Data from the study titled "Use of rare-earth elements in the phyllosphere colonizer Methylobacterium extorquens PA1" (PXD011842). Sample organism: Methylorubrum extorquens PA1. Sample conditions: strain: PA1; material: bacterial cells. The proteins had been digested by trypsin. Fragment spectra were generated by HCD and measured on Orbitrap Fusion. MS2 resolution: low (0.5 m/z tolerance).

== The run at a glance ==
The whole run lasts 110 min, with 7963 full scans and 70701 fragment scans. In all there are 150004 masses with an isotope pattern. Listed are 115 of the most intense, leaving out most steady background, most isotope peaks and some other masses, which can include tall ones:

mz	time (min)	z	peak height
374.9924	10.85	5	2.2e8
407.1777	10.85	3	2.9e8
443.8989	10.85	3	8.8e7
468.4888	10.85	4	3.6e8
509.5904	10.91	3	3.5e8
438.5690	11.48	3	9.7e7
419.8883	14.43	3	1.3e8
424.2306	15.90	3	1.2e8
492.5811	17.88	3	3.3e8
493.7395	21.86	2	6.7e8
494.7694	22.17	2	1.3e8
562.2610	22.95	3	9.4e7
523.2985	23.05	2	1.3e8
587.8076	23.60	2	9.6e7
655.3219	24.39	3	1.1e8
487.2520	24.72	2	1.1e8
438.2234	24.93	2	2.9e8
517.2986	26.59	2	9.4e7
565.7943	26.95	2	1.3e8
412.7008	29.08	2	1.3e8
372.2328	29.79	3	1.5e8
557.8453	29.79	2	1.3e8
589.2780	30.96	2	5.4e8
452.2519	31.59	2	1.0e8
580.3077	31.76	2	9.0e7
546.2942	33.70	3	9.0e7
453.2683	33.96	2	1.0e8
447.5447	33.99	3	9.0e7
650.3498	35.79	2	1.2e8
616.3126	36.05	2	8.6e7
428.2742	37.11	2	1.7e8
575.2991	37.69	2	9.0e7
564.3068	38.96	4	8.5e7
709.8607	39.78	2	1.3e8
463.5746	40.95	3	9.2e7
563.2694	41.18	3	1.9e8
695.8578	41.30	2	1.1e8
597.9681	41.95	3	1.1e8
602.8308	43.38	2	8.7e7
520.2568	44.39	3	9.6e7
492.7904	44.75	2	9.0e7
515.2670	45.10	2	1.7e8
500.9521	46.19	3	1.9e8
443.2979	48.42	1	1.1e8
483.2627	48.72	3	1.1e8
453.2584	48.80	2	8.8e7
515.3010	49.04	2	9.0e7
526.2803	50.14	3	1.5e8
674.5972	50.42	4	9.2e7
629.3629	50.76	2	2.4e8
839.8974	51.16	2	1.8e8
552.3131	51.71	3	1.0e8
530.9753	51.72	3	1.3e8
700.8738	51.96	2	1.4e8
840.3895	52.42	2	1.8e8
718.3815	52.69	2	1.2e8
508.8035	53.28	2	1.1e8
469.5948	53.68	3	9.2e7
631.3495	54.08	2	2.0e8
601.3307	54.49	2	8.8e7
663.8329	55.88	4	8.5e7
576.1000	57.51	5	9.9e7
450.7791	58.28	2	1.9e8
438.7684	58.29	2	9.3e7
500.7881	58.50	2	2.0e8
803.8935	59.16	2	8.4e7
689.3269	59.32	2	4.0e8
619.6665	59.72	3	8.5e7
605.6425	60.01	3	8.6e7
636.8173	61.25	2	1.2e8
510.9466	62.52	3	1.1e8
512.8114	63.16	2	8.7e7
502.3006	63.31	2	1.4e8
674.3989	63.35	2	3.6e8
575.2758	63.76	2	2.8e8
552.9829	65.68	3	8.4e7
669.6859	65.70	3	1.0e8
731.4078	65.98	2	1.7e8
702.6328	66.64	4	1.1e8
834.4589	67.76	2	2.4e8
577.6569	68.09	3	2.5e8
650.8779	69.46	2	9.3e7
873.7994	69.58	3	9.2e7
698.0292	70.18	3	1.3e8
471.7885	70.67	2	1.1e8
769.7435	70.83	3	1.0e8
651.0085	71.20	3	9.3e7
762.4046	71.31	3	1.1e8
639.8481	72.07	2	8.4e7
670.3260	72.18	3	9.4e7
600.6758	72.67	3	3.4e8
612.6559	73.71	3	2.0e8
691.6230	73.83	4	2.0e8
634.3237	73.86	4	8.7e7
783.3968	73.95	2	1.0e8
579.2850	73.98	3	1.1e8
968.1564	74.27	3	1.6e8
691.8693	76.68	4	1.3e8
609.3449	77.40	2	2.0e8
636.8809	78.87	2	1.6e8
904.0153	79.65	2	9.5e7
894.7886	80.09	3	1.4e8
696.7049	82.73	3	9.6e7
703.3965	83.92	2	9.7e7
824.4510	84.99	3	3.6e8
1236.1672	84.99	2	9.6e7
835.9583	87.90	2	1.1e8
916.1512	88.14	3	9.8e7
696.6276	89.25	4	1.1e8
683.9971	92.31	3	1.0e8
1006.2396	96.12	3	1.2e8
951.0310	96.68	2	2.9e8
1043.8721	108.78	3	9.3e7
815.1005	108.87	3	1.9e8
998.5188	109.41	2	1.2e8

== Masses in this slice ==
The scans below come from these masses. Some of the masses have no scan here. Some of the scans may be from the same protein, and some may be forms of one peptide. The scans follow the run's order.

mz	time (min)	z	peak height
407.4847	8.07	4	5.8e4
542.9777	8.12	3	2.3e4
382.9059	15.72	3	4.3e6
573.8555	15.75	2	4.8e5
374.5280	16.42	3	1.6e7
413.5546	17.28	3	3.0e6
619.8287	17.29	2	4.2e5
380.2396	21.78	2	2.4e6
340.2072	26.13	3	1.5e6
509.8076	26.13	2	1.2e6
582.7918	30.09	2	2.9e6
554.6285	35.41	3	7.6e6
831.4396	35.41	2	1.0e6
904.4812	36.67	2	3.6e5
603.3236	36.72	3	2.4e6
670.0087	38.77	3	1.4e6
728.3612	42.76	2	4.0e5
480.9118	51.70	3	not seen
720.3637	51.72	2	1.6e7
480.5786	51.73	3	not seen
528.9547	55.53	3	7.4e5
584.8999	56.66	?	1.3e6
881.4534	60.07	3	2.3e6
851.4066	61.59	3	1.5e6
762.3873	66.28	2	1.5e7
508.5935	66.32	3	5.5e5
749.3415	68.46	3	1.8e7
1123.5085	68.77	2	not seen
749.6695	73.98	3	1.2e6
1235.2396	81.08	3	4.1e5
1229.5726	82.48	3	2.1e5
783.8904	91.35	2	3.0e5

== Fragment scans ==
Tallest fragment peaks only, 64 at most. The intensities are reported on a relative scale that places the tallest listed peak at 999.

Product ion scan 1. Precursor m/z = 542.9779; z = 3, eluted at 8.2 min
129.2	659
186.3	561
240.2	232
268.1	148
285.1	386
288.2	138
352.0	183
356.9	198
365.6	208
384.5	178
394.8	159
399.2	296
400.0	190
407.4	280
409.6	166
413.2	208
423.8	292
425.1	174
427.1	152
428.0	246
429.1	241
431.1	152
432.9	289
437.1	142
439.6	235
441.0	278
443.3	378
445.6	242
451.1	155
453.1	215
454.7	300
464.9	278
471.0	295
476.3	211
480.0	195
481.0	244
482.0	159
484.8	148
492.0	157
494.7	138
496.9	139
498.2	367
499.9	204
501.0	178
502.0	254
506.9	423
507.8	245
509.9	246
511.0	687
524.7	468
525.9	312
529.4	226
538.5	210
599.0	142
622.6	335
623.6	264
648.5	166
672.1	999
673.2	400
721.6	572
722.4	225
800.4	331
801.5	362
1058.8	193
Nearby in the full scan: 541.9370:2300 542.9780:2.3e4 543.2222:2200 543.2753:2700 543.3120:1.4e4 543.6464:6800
Interpretation: GKVVSVEKGSTTAHVK
Confidence: 0.99
Fragment assignments: 672.1 is y13++, 129.2 is y1-H2O, 721.6 is y14++, 186.3 is b2, 285.1 is b3, 622.6 is y12++, 800.4 is y8, 464.9 is y9++, 529.4 is y10++

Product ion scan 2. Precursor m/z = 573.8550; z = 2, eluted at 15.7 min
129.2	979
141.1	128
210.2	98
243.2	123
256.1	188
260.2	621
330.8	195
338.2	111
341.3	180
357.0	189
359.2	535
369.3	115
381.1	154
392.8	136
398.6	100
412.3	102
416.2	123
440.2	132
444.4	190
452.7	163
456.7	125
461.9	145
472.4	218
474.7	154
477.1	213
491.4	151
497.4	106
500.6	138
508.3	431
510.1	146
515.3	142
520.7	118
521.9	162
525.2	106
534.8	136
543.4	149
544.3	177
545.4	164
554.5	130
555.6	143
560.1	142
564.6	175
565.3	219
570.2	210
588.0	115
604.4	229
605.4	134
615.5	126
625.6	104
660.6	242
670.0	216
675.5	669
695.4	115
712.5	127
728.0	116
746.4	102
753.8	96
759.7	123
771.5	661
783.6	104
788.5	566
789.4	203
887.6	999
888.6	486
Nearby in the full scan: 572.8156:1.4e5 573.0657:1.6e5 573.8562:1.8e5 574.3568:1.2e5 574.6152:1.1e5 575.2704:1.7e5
Interpretation: MKVIASTLRK
Confidence: 0.99
Fragment assignments: 887.6 is y8, 675.5 is y6, 771.5 is y7-NH3, 260.2 is b2, 788.5 is y7, 359.2 is b3, 888.6 is y8 13C, 508.3 is y9++, 604.4 is y5, 472.4 is b4, 789.4 is y7 13C, 444.4 is y8++ or a4, 341.3 is b3-H2O, 543.4 is b5, 243.2 is b2-NH3, 416.2 is y3, 338.2 is y6++

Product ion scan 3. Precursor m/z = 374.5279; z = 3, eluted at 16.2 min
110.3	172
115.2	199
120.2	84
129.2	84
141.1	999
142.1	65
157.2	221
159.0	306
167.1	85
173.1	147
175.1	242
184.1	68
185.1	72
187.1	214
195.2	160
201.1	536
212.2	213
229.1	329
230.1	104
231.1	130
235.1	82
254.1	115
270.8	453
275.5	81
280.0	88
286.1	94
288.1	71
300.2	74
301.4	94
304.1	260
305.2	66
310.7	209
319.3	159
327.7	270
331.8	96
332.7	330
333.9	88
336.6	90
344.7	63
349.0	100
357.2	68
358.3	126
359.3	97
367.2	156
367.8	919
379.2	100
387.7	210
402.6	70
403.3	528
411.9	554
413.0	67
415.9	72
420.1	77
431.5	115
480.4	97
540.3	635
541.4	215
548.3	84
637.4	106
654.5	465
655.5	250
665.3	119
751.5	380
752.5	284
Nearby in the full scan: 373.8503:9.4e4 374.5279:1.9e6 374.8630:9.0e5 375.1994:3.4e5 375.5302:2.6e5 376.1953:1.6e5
Interpretation: ADLAPNHVER
Confidence: 0.99
Fragment assignments: 540.3 is y4, 411.9 is y7++, 403.3 is y3, 654.5 is y5, 270.8 is y4++, 751.5 is y6, 159.0 is a2, 327.7 is y5++, 304.1 is y2, 655.5 is y5 13C, 175.1 is y1, 541.4 is y4 13C, 187.1 is b2, 235.1 is b5++, 300.2 is b3, 402.6 is y7-H2O++

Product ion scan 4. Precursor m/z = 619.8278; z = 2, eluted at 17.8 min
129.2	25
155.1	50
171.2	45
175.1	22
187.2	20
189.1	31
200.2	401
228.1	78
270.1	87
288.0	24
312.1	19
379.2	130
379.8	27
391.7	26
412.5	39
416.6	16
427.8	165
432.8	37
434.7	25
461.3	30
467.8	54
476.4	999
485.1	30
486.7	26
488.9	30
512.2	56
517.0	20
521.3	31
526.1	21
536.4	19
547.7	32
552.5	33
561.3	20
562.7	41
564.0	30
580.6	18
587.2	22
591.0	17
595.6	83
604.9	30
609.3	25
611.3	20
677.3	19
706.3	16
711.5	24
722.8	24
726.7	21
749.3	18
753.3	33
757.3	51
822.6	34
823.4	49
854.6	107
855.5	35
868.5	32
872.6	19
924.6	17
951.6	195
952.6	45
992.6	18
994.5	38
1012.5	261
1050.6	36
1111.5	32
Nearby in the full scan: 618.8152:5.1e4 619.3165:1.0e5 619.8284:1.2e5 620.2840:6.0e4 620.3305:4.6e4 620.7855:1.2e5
Interpretation: TSVPPHVSTGTR
Confidence: 0.99
Fragment assignments: 476.4 is y9++, 951.6 is y9, 427.8 is y8++, 379.2 is y7++, 854.6 is y8, 270.1 is b3-H2O, 952.6 is y9 13C, 171.2 is b2-H2O, 1050.6 is y10, 855.5 is y8 13C, 189.1 is b2, 521.3 is y5, 175.1 is y1

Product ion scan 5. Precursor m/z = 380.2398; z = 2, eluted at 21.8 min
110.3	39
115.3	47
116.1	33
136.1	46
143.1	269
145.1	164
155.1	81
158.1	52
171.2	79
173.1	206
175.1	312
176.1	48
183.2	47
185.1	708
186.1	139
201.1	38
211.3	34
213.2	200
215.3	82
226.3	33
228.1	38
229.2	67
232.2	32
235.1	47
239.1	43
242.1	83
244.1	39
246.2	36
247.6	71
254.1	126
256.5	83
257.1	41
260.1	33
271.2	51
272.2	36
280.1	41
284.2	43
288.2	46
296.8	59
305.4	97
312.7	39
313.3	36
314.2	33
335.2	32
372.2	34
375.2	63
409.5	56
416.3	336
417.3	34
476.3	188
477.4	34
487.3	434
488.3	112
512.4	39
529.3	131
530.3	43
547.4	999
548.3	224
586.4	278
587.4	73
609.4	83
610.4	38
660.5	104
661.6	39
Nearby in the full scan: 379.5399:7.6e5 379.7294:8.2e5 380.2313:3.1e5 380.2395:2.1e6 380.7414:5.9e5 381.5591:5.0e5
Interpretation: VIASTLR
Confidence: 0.80
Fragment assignments: 547.4 is y5, 185.1 is a2, 175.1 is y1, 548.3 is y5 13C, 213.2 is b2, 476.3 is y4, 529.3 is y5-H2O, 660.5 is y6, 158.1 is y1-NH3, 271.2 is y2-NH3, 288.2 is y2, 284.2 is b3, 661.6 is y6 13C, 477.4 is y4 13C

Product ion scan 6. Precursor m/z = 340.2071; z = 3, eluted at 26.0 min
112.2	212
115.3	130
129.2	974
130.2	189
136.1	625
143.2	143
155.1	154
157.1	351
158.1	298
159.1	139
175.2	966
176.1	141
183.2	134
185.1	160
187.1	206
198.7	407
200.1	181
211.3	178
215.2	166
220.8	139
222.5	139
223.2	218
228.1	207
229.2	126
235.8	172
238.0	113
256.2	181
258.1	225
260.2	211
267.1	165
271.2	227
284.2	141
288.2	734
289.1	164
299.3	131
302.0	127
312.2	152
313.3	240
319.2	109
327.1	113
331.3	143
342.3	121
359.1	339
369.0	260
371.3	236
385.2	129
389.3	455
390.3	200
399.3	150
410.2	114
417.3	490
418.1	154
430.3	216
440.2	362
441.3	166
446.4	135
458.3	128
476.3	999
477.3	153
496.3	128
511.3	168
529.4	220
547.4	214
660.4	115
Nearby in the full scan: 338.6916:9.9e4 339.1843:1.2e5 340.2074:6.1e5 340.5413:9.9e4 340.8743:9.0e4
Compared with scan 2, this peptide measures about 128.10 Da lighter. The peaks in common include scan 2's b2. Shifted by that mass: that scan's y3 to 288.2 (y2 here), y5 to 476.3 (y4 here), y6 to 547.4 (y5 here), y7 to 660.4 (y6 here).
Interpretation: MKVIASTLR
Confidence: 0.99
Fragment assignments: 476.3 is y4, 175.2 is y1, 288.2 is y2, 389.3 is y3, 157.1 is y1-H2O, 371.3 is y3-H2O or y7-H2O++, 271.2 is y2-NH3, 547.4 is y5, 260.2 is b2, 477.3 is y4 13C, 342.3 is b3-NH3, 660.4 is y6

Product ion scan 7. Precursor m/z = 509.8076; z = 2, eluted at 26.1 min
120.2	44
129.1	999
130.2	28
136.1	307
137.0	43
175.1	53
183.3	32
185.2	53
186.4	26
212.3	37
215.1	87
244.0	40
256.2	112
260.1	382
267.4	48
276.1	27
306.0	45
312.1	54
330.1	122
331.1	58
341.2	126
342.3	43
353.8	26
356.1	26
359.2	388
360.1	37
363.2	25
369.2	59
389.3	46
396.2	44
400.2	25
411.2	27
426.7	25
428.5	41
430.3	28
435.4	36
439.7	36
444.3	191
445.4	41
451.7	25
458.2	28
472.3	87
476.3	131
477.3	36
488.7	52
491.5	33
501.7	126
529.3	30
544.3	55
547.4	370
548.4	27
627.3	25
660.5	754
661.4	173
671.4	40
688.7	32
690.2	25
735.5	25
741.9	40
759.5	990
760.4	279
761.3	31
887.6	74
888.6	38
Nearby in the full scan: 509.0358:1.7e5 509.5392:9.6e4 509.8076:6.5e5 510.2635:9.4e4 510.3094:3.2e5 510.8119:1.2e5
The same neutral mass as scan 6, at another charge and at about the same time. Recurring here: scan 6's b2, y1, y3, y4, y5 and y6.
Interpretation: MKVIASTLR
Confidence: 0.99
Fragment assignments: 759.5 is y7, 660.5 is y6, 359.2 is b3, 260.1 is b2, 547.4 is y5, 760.4 is y7 13C, 444.3 is y8++ or a4, 661.4 is y6 13C, 476.3 is y4, 501.7 is prec-NH3++, 341.2 is b3-H2O, 472.3 is b4, 887.6 is y8, 175.1 is y1, 389.3 is y3, 888.6 is y8 13C, 360.1 is b3 13C, 477.3 is y4 13C, 529.3 is y5-H2O, 548.4 is y5 13C

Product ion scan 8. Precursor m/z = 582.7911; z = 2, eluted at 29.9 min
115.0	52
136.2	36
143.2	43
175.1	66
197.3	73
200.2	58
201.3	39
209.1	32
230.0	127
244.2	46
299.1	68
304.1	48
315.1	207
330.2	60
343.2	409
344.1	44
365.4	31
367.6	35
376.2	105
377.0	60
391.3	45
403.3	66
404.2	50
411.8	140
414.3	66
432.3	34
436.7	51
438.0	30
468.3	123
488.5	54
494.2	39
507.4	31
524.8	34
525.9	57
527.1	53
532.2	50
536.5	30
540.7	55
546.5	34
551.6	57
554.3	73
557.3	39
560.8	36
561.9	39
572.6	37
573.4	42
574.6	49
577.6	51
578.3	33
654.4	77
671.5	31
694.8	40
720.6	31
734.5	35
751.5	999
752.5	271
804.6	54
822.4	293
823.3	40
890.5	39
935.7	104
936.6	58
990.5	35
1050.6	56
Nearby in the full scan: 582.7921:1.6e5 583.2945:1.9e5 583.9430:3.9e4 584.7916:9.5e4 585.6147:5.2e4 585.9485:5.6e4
Against scan 3, this peptide measures about 43.01 Da heavier. Shared peaks include that scan's y1, y3, y5, y6 and y7++. Shifted by that mass: scan 3's b2 to 230.0, b3 to 343.2.
Interpretation: [Carbamyl]-ADLAPNHVER
Confidence: 0.90
Fragment assignments: 751.5 is y6, 343.2 is b3, 822.4 is y7, 752.5 is y6 13C, 315.1 is a3, 411.8 is y7++, 230.0 is b2, 468.3 is y8++, 376.2 is y6++, 935.7 is y8, 654.4 is y5, 403.3 is y3, 414.3 is b4, 175.1 is y1, 936.6 is y8 13C, 1050.6 is y9, 804.6 is y7-H2O, 115.0 is b1, 823.3 is y7 13C, 990.5 is b9

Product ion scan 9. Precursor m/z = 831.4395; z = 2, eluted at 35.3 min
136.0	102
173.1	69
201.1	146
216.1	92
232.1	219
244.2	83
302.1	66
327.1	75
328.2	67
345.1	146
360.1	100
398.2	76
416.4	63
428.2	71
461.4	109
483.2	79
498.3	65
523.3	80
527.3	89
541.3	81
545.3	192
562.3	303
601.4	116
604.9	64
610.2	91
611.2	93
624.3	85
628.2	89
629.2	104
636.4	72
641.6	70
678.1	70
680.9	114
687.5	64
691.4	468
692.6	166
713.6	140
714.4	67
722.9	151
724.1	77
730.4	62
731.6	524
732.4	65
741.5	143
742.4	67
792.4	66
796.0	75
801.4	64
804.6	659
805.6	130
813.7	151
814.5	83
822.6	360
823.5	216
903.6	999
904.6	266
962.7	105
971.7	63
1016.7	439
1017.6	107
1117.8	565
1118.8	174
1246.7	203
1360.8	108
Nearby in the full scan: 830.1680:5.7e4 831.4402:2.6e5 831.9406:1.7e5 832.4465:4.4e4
Interpretation: AETNETIVLETTKGR
Confidence: 0.99
Fragment assignments: 903.6 is y8, 804.6 is y7, 1117.8 is y10, 731.6 is y13++, 691.4 is y6, 1016.7 is y9, 822.6 is prec-H2O++, 562.3 is y5, 904.6 is y8 13C, 232.1 is y2, 1246.7 is y11, 545.3 is b5, 1118.8 is y10 13C, 692.6 is y6 13C, 201.1 is b2, 741.5 is b7-H2O, 805.6 is y7 13C, 680.9 is y12++, 461.4 is y4, 1360.8 is y12, 1017.6 is y9 13C, 629.2 is b6-NH3, 527.3 is b5-H2O, 628.2 is b6-H2O, 398.2 is b4-H2O, 796.0 is y14++, 173.1 is a2, 302.1 is b3, 971.7 is b9, 416.4 is b4

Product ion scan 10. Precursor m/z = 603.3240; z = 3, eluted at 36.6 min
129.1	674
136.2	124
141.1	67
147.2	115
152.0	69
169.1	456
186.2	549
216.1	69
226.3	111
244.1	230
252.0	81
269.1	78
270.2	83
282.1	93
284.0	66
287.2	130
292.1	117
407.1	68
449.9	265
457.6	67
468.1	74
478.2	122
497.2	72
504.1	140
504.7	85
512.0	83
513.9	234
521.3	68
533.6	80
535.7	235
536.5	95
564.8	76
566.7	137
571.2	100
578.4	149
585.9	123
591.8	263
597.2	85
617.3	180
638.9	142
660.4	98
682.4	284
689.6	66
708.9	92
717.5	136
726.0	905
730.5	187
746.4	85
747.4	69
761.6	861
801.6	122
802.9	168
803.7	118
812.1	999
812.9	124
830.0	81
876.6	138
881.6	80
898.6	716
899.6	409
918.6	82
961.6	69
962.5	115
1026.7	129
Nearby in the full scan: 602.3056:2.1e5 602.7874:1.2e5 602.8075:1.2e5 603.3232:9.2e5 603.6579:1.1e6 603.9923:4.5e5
Interpretation: GQTASSSYKPALLSNGVK
Confidence: 0.99
Fragment assignments: 812.1 is y16++, 726.0 is y14++, 761.6 is y15++, 898.6 is y9, 129.1 is y1-H2O, 186.2 is b2, 169.1 is b2-NH3, 899.6 is y9 13C, 682.4 is y13++, 449.9 is y9++, 513.9 is y10++, 730.5 is y7, 617.3 is y6, 638.9 is y12++, 287.2 is b3, 1026.7 is y10, 136.2 is imm. Y, 801.6 is y8, 147.2 is y1, 270.2 is b3-NH3, 269.1 is b3-H2O

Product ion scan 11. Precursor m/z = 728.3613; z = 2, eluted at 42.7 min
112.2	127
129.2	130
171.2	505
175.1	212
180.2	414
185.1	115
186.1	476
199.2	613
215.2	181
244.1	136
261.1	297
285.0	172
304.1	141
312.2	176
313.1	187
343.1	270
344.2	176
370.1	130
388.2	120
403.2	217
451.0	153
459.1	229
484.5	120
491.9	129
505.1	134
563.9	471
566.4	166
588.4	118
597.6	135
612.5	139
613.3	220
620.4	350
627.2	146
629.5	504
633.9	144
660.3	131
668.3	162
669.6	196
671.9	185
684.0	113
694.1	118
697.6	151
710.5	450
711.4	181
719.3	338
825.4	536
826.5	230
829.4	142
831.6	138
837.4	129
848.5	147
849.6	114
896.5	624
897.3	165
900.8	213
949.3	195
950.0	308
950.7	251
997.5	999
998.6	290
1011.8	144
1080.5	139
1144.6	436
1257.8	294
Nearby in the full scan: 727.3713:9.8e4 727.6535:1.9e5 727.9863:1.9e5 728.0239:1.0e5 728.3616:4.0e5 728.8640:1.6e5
Interpretation: VVIM[Oxidation]TADGSYVER
Confidence: 0.99
Fragment assignments: 997.5 is y9, 896.5 is y8, 199.2 is b2, 825.4 is y7, 171.2 is a2, 629.5 is y11++, 710.5 is y6, 1144.6 is y10, 719.3 is prec-H2O++, 1257.8 is y11, 998.6 is y9 13C, 826.5 is y7 13C, 459.1 is b4, 613.3 is b6-H2O, 403.2 is y3, 175.1 is y1, 711.4 is y6 13C, 312.2 is b3, 566.4 is y4, 897.3 is y8 13C, 304.1 is y2

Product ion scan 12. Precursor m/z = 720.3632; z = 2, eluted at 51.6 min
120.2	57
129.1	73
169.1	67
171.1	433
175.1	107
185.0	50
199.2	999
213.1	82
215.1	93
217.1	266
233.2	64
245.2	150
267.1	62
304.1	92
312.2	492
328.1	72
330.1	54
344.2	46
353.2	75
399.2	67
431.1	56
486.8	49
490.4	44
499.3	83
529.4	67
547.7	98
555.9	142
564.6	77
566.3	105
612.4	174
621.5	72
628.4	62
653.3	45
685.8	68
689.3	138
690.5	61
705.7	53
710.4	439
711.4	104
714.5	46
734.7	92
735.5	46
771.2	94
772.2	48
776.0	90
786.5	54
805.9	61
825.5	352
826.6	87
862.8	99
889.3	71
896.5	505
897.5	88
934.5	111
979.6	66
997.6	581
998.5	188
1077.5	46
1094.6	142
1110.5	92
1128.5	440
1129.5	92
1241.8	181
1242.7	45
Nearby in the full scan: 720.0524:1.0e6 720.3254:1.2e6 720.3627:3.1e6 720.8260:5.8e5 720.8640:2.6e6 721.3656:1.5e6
Compared with scan 11, the neutral mass is about 16.00 Da lighter. Shared peaks include scan 11's b3, y1, y2, y4, y6, y7, y8 and y9. Moved by the same mass, divided by the ion's charge: scan 11's y10 to 1128.5, y11 to 1241.8, y11++ to 621.5.
Interpretation: VVIMTADGSYVER
Confidence: 0.99
Fragment assignments: 199.2 is b2, 997.6 is y9, 896.5 is y8, 312.2 is b3, 1128.5 is y10, 710.4 is y6, 171.1 is a2, 825.5 is y7, 998.5 is y9 13C, 1241.8 is y11, 612.4 is y11-H2O++, 555.9 is y10-H2O++, 175.1 is y1, 566.3 is y4, 304.1 is y2, 1129.5 is y10 13C, 1110.5 is y10-H2O, 897.5 is y8 13C, 826.6 is y7 13C, 499.3 is y9++, 621.5 is y11++, 979.6 is y9-H2O, 653.3 is y5, 1242.7 is y11 13C

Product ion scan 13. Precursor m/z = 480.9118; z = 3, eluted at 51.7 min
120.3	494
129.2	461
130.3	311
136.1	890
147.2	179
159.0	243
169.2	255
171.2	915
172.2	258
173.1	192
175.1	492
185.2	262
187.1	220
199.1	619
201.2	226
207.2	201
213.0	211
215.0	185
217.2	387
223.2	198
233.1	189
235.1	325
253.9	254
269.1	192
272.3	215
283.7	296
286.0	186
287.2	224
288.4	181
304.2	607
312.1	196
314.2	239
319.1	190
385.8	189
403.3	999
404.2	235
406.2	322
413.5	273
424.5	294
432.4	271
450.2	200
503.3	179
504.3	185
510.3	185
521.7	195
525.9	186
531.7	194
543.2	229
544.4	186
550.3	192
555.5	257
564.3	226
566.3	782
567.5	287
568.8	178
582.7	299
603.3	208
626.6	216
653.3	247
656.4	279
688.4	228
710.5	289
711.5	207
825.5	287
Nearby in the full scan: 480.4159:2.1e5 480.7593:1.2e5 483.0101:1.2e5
Interpretation: VVIMTADGSYVER picked at isotope +1
Confidence: 0.99
Fragment assignments: 403.3 is y3, 171.2 is a2, 136.1 is imm. Y, 566.3 is y4, 199.1 is b2, 304.2 is y2, 175.1 is y1, 283.7 is y4++, 710.5 is y6, 567.5 is y4 13C, 825.5 is y7, 413.5 is y7++, 653.3 is y5, 404.2 is y3 13C, 568.8 is b11++

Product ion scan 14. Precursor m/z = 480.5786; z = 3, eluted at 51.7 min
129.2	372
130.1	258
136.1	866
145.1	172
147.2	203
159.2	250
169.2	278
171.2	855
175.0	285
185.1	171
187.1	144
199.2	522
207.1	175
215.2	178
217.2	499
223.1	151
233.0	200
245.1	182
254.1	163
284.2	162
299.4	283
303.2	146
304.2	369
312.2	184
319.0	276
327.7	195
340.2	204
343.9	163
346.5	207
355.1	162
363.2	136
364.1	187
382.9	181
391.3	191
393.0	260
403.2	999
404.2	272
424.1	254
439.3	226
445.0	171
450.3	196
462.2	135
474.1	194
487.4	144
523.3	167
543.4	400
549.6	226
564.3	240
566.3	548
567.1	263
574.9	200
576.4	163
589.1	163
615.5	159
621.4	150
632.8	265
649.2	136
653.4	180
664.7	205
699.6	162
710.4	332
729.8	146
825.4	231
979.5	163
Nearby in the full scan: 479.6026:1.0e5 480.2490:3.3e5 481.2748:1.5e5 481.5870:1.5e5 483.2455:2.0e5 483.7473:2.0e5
The same neutral mass as scan 12, at another charge and at about the same time. The peaks in common include that scan's b3, y1, y2, y4, y5, y6, y7 and y11++.
Interpretation: VVIMTADGSYVER
Confidence: 0.99
Fragment assignments: 403.2 is y3, 136.1 is imm. Y, 171.2 is a2, 566.3 is y4, 199.2 is b2, 304.2 is y2, 710.4 is y6, 175.0 is y1, 404.2 is y3 13C, 825.4 is y7, 312.2 is b3, 653.4 is y5, 284.2 is a3, 621.4 is y11++

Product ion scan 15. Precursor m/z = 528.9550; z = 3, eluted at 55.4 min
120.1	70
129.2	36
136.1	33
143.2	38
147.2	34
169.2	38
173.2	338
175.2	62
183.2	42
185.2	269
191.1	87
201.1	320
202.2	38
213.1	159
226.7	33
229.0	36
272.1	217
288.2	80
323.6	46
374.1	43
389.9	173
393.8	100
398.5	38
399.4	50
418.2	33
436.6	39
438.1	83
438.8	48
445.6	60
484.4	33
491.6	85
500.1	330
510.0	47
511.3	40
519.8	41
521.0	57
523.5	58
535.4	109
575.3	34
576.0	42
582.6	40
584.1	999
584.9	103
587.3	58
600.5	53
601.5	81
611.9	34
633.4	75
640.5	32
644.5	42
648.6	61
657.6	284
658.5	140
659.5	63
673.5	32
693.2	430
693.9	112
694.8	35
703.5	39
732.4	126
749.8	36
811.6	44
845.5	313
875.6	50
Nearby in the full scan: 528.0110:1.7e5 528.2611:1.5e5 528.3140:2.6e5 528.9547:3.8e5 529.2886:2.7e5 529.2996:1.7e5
Interpretation: SIAFPAPDADVVARR
Confidence: 0.99
Fragment assignments: 584.1 is y11++, 693.2 is y13++, 173.2 is a2, 500.1 is y9++ or y14+++, 201.1 is b2, 657.6 is y12++, 272.1 is b3, 389.9 is y11+++, 535.4 is y10++, 393.8 is y7++, 120.1 is imm. F, 175.2 is y1, 587.3 is b6, 600.5 is y5, 183.2 is b2-H2O

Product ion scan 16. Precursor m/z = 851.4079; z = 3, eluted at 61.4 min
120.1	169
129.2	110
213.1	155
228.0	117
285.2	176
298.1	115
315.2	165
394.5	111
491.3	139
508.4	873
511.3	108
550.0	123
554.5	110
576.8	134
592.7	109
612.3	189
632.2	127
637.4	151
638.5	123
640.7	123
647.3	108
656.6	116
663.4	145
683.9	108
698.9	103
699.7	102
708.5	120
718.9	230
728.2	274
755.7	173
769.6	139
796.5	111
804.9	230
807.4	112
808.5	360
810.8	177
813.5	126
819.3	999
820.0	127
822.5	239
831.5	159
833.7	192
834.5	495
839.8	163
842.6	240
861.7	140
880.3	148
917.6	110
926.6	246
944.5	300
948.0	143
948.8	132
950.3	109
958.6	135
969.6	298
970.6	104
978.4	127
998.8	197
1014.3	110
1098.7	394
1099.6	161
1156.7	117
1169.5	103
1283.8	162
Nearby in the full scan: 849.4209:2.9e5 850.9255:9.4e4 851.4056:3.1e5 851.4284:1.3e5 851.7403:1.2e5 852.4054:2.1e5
Interpretation: PTGTGSGGSELPDLNAEFNAEPHVR
Confidence: 0.90
Fragment assignments: 819.3 is y24+++, 508.4 is y4, 1098.7 is y9 or y21++, 944.5 is b11, 969.6 is y8, 728.2 is b16++, 822.5 is y7, 718.9 is b16-H2O++, 804.9 is y14++, 120.1 is imm. F, 1283.8 is y11, 831.5 is b10, 637.4 is y5, 861.7 is y15++, 958.6 is b20++, 813.5 is b10-H2O, 550.0 is y9++, 708.5 is y6, 1156.7 is b13, 970.6 is y8 13C, 698.9 is y12++

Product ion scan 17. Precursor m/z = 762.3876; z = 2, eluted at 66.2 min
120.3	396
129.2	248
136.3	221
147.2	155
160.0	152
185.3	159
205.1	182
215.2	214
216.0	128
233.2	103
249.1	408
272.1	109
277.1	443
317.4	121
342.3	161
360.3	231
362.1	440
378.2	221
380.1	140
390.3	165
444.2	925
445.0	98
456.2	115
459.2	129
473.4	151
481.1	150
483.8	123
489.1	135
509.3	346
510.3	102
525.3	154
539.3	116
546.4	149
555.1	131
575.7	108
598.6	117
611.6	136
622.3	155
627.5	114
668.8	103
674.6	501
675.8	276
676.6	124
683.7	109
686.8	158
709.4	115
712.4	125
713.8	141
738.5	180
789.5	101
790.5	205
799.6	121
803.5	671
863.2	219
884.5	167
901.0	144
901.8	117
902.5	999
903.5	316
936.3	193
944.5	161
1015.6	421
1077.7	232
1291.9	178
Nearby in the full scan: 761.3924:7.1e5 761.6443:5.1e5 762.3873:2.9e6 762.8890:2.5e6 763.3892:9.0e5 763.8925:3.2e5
Interpretation: MTFEIVETEPVTK
Confidence: 0.99
Fragment assignments: 902.5 is y8, 444.2 is y4, 803.5 is y7, 674.6 is y6, 362.1 is b3-H2O, 1015.6 is y9, 120.3 is imm. F, 509.3 is b4, 903.5 is y8 13C, 675.8 is y6 13C, 129.2 is y1-H2O, 205.1 is a2, 884.5 is y8-H2O, 622.3 is b5, 147.2 is y1, 233.2 is b2, 510.3 is b4 13C, 445.0 is y4 13C

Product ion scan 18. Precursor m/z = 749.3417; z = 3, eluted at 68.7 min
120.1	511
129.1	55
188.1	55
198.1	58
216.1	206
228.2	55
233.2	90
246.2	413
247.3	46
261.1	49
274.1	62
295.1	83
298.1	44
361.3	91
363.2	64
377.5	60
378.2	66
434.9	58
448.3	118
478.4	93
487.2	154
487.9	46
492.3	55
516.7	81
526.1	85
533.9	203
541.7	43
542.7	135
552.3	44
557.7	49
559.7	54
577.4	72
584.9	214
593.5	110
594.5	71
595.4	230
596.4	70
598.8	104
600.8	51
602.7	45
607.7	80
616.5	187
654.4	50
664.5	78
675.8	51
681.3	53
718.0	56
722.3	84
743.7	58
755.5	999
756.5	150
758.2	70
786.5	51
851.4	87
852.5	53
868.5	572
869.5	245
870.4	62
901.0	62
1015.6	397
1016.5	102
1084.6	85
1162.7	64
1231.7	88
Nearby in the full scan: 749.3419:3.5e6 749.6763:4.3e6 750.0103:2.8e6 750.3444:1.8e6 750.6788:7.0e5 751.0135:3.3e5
Interpretation: TNFPHSANSQFFIC[Carbamidomethyl]FSDAR
Confidence: 0.99
Fragment assignments: 755.5 is y6 or b7, 868.5 is y7, 120.1 is imm. F, 246.2 is y2, 1015.6 is y8, 595.4 is y5, 216.1 is b2, 533.9 is b10-H2O++, 616.5 is b11++, 542.7 is b10++, 448.3 is y4, 1016.5 is y8 13C, 361.3 is y3, 1231.7 is b11, 1084.6 is b10, 577.4 is y5-H2O, 596.4 is y5 13C, 363.2 is b3, 1162.7 is y9, 198.1 is b2-H2O, 434.9 is y7++, 228.2 is y2-H2O

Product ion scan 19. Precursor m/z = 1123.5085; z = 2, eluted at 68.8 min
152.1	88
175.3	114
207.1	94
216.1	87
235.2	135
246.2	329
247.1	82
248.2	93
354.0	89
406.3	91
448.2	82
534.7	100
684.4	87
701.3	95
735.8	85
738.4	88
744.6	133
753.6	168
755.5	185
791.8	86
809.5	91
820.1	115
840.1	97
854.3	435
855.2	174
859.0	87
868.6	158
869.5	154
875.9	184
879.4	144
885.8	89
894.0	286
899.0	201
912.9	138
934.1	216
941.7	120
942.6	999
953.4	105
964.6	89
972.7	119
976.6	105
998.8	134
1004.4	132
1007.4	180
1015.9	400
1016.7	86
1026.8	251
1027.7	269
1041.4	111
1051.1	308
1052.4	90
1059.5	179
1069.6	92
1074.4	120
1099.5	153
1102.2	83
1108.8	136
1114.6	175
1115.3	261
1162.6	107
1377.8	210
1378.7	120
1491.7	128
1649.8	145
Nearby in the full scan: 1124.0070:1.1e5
Same neutral mass as scan 18, at another charge and at about the same time. Recurring here: that scan's b2, y2, y4, y7 and y9.
Interpretation: TNFPHSANSQFFIC[Carbamidomethyl]FSDAR
Confidence: 0.99
Fragment assignments: 942.6 is y16++, 1015.9 is y8 or y17++, 246.2 is y2, 894.0 is y15++, 1377.8 is y11, 755.5 is y6 or b7, 1114.6 is prec-H2O++, 868.6 is y7, 1649.8 is y14, 1491.7 is y12 or b13, 175.3 is y1, 1162.6 is y9, 738.4 is b7-NH3 or y6-NH3, 684.4 is b6, 216.1 is b2, 448.2 is y4

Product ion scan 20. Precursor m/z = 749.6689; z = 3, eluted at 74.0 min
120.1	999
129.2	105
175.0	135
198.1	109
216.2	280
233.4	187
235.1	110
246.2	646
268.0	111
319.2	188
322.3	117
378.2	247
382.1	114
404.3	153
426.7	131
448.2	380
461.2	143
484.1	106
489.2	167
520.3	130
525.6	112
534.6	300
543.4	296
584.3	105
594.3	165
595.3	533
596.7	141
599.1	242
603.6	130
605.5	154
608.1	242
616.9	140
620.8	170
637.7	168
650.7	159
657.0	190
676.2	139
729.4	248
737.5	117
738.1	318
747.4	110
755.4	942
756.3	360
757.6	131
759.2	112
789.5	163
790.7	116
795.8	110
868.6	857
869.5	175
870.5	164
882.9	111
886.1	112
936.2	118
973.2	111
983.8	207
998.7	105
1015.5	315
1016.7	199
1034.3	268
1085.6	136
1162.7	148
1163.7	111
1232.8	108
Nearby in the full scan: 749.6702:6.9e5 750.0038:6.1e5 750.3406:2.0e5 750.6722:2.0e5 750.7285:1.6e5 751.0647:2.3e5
Relative to scan 18, the neutral mass is about 0.98 Da heavier. The peaks in common include scan 18's b2, b11++, y2, y4, y5, y7, y8 and y9.
Interpretation: TNFPHSAN[Deamidated]SQFFIC[Carbamidomethyl]FSDAR
Confidence: 0.50
Alternative assignments: TNFPHSANSQ[Deamidated]FFIC[Carbamidomethyl]FSDAR, probability 0.20
Fragment assignments for the first candidate: 120.1 is imm. F, 755.4 is y6 or b7, 868.6 is y7, 246.2 is y2, 595.3 is y5, 448.2 is y4, 1015.5 is y8, 543.4 is b10++, 216.2 is b2, 378.2 is b7++ or y6++, 869.5 is y7 13C, 1162.7 is y9, 616.9 is b11++, 1085.6 is b10, 1163.7 is y9 13C, 198.1 is b2-H2O

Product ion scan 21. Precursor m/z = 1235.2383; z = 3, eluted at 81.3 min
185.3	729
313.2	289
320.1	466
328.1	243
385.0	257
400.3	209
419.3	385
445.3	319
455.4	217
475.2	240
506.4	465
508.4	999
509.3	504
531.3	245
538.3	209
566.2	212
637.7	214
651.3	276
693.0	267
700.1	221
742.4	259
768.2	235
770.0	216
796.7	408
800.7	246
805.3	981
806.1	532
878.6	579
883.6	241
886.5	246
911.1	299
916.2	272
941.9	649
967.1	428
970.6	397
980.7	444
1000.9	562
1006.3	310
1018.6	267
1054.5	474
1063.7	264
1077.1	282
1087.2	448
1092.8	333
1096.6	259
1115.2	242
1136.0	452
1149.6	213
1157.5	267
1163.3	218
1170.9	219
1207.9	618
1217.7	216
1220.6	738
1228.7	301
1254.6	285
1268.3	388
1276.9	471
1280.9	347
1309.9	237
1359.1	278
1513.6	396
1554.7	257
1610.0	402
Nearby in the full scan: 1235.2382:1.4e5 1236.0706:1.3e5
Interpretation: VIDGFM[Oxidation]AQTGDPTGTGSGGSELPDLNAEFN[Deamidated]AEPHVR
Confidence: 0.60
Fragment assignments: 508.4 is y4, 185.3 is a2, 878.6 is b8, 1610.0 is y14, 970.6 is y8, 1513.6 is y30++, 1228.7 is y24++, 651.3 is a6, 1096.6 is b23++, 883.6 is b19++, 1170.9 is y10, 1149.6 is y22++

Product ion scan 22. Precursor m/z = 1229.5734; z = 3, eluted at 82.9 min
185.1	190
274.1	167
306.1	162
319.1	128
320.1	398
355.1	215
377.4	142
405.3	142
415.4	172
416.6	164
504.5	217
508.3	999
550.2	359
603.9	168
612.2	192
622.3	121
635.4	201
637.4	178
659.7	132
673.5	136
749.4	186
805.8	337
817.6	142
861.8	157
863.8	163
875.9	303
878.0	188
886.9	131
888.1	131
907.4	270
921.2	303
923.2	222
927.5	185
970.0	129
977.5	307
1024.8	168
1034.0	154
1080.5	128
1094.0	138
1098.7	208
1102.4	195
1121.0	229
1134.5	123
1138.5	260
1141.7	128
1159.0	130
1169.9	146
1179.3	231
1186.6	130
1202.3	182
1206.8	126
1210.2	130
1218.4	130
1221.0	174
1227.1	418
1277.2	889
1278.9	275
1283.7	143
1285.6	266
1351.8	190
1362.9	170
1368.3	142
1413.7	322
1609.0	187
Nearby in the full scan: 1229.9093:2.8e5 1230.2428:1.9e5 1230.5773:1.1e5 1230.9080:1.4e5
Against scan 16, this peptide measures about 1134.50 Da heavier. The peaks in common include scan 16's y4, y5, y9++ and y11.
Interpretation: VIDGFMAQTGDPTGTGSGGSELPDLNAEFNAEPHVR
Confidence: 0.90
Fragment assignments: 508.3 is y4, 550.2 is y9++, 875.9 is b19++, 1098.7 is y9 or y21++, 635.4 is a6, 185.1 is a2, 1609.0 is y14, 637.4 is y5, 1362.9 is y27++, 274.1 is y2, 1283.7 is y11, 1159.0 is y34+++, 1080.5 is y9-H2O

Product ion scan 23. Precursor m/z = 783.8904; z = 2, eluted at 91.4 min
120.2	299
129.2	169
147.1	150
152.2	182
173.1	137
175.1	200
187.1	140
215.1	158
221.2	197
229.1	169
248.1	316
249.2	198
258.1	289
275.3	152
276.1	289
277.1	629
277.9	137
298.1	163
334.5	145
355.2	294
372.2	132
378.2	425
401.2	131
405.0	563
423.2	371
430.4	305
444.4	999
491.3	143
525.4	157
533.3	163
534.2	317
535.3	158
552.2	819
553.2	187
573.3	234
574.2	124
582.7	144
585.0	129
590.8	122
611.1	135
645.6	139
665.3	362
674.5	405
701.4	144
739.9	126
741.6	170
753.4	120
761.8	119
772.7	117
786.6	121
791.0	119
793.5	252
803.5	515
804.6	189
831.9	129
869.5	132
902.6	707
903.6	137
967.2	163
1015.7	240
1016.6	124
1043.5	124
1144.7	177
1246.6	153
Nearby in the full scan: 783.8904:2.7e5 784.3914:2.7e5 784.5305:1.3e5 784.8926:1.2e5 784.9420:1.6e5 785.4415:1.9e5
Compared with scan 17, this peptide measures about 43.01 Da heavier. The peaks in common include scan 17's y4, y6, y7, y8 and y9. Moved by the same mass: that scan's b2 to 276.1, b4 to 552.2, b5 to 665.3.
Interpretation: [Carbamyl]-MTFEIVETEPVTK
Confidence: 0.85
Fragment assignments: 444.4 is y4, 552.2 is b4, 902.6 is y8, 803.5 is y7, 674.5 is y6, 423.2 is b3, 665.3 is b5, 534.2 is b4-H2O, 248.1 is a2 or y2, 120.2 is imm. F, 258.1 is b2-H2O, 276.1 is b2, 1015.7 is y9, 573.3 is y5, 175.1 is b1, 804.6 is y7 13C, 553.2 is b4 13C, 1144.7 is y10, 129.2 is y1-H2O, 147.1 is y1 or a1, 903.6 is y8 13C, 1016.6 is y9 13C

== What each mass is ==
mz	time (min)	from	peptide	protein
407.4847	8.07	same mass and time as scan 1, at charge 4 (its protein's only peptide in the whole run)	GKVVSVEKGSTTAHVK	Molybdenum-pterin binding protein (A0A1S1PBG1) (rests on one peptide)
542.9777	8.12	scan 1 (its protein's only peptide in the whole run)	GKVVSVEKGSTTAHVK	Molybdenum-pterin binding protein (A0A1S1PBG1) (rests on one peptide)
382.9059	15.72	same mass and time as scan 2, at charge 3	MKVIASTLRK	efp
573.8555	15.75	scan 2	MKVIASTLRK	efp
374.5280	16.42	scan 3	ADLAPNHVER	ppiB
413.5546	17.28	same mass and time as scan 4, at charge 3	TSVPPHVSTGTR	efp
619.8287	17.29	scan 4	TSVPPHVSTGTR	efp
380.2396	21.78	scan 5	VIASTLR (uncertain)	efp, if the peptide is right
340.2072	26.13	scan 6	MKVIASTLR	efp
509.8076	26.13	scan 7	MKVIASTLR	efp
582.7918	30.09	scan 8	[Carbamyl]-ADLAPNHVER	ppiB
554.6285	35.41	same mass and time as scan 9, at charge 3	AETNETIVLETTKGR	ppiB
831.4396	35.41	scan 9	AETNETIVLETTKGR	ppiB
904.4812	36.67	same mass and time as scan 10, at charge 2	GQTASSSYKPALLSNGVK	efp
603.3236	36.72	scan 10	GQTASSSYKPALLSNGVK	efp
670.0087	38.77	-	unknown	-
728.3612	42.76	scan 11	VVIM[Oxidation]TADGSYVER	efp
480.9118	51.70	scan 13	VVIMTADGSYVER picked at isotope +1	efp
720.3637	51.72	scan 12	VVIMTADGSYVER	efp
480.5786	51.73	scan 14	VVIMTADGSYVER	efp
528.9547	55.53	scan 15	SIAFPAPDADVVARR	FAD-binding oxidoreductase (A0A1S1P747)
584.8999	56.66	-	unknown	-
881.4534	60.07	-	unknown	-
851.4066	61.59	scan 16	PTGTGSGGSELPDLNAEFNAEPHVR	ppiB
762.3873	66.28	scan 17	MTFEIVETEPVTK	efp
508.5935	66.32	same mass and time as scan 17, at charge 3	MTFEIVETEPVTK	efp
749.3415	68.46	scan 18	TNFPHSANSQFFIC[Carbamidomethyl]FSDAR	ppiB
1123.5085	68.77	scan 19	TNFPHSANSQFFIC[Carbamidomethyl]FSDAR	ppiB
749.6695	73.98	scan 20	TNFPHSAN[Deamidated]SQFFIC[Carbamidomethyl]FSDAR (uncertain)	ppiB, if the peptide is right
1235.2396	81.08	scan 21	VIDGFM[Oxidation]AQTGDPTGTGSGGSELPDLNAEFN[Deamidated]AEPHVR (uncertain)	ppiB, if the peptide is right
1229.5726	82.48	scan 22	VIDGFMAQTGDPTGTGSGGSELPDLNAEFNAEPHVR	ppiB
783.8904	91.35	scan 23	[Carbamyl]-MTFEIVETEPVTK	efp

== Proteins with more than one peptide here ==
- Scans 2, 4, 6, 7, 10, 11, 12, 13, 14, 17 and 23: 6 peptides of Elongation factor P (efp, B7KT38, Methylorubrum extorquens). These scans cover residues 1-10 and 130-185 of its 188 residues. Scan 5 may belong here too.
- Scans 3, 8, 9, 16, 18, 19 and 22: 5 peptides of Peptidyl-prolyl cis-trans isomerase (ppiB, A0A1S1P3R2, Methylorubrum extorquens). These scans cover residues 2-16, 23-32, 50-85 and 93-111 of its 153 residues. Scans 20 and 21 may belong here too.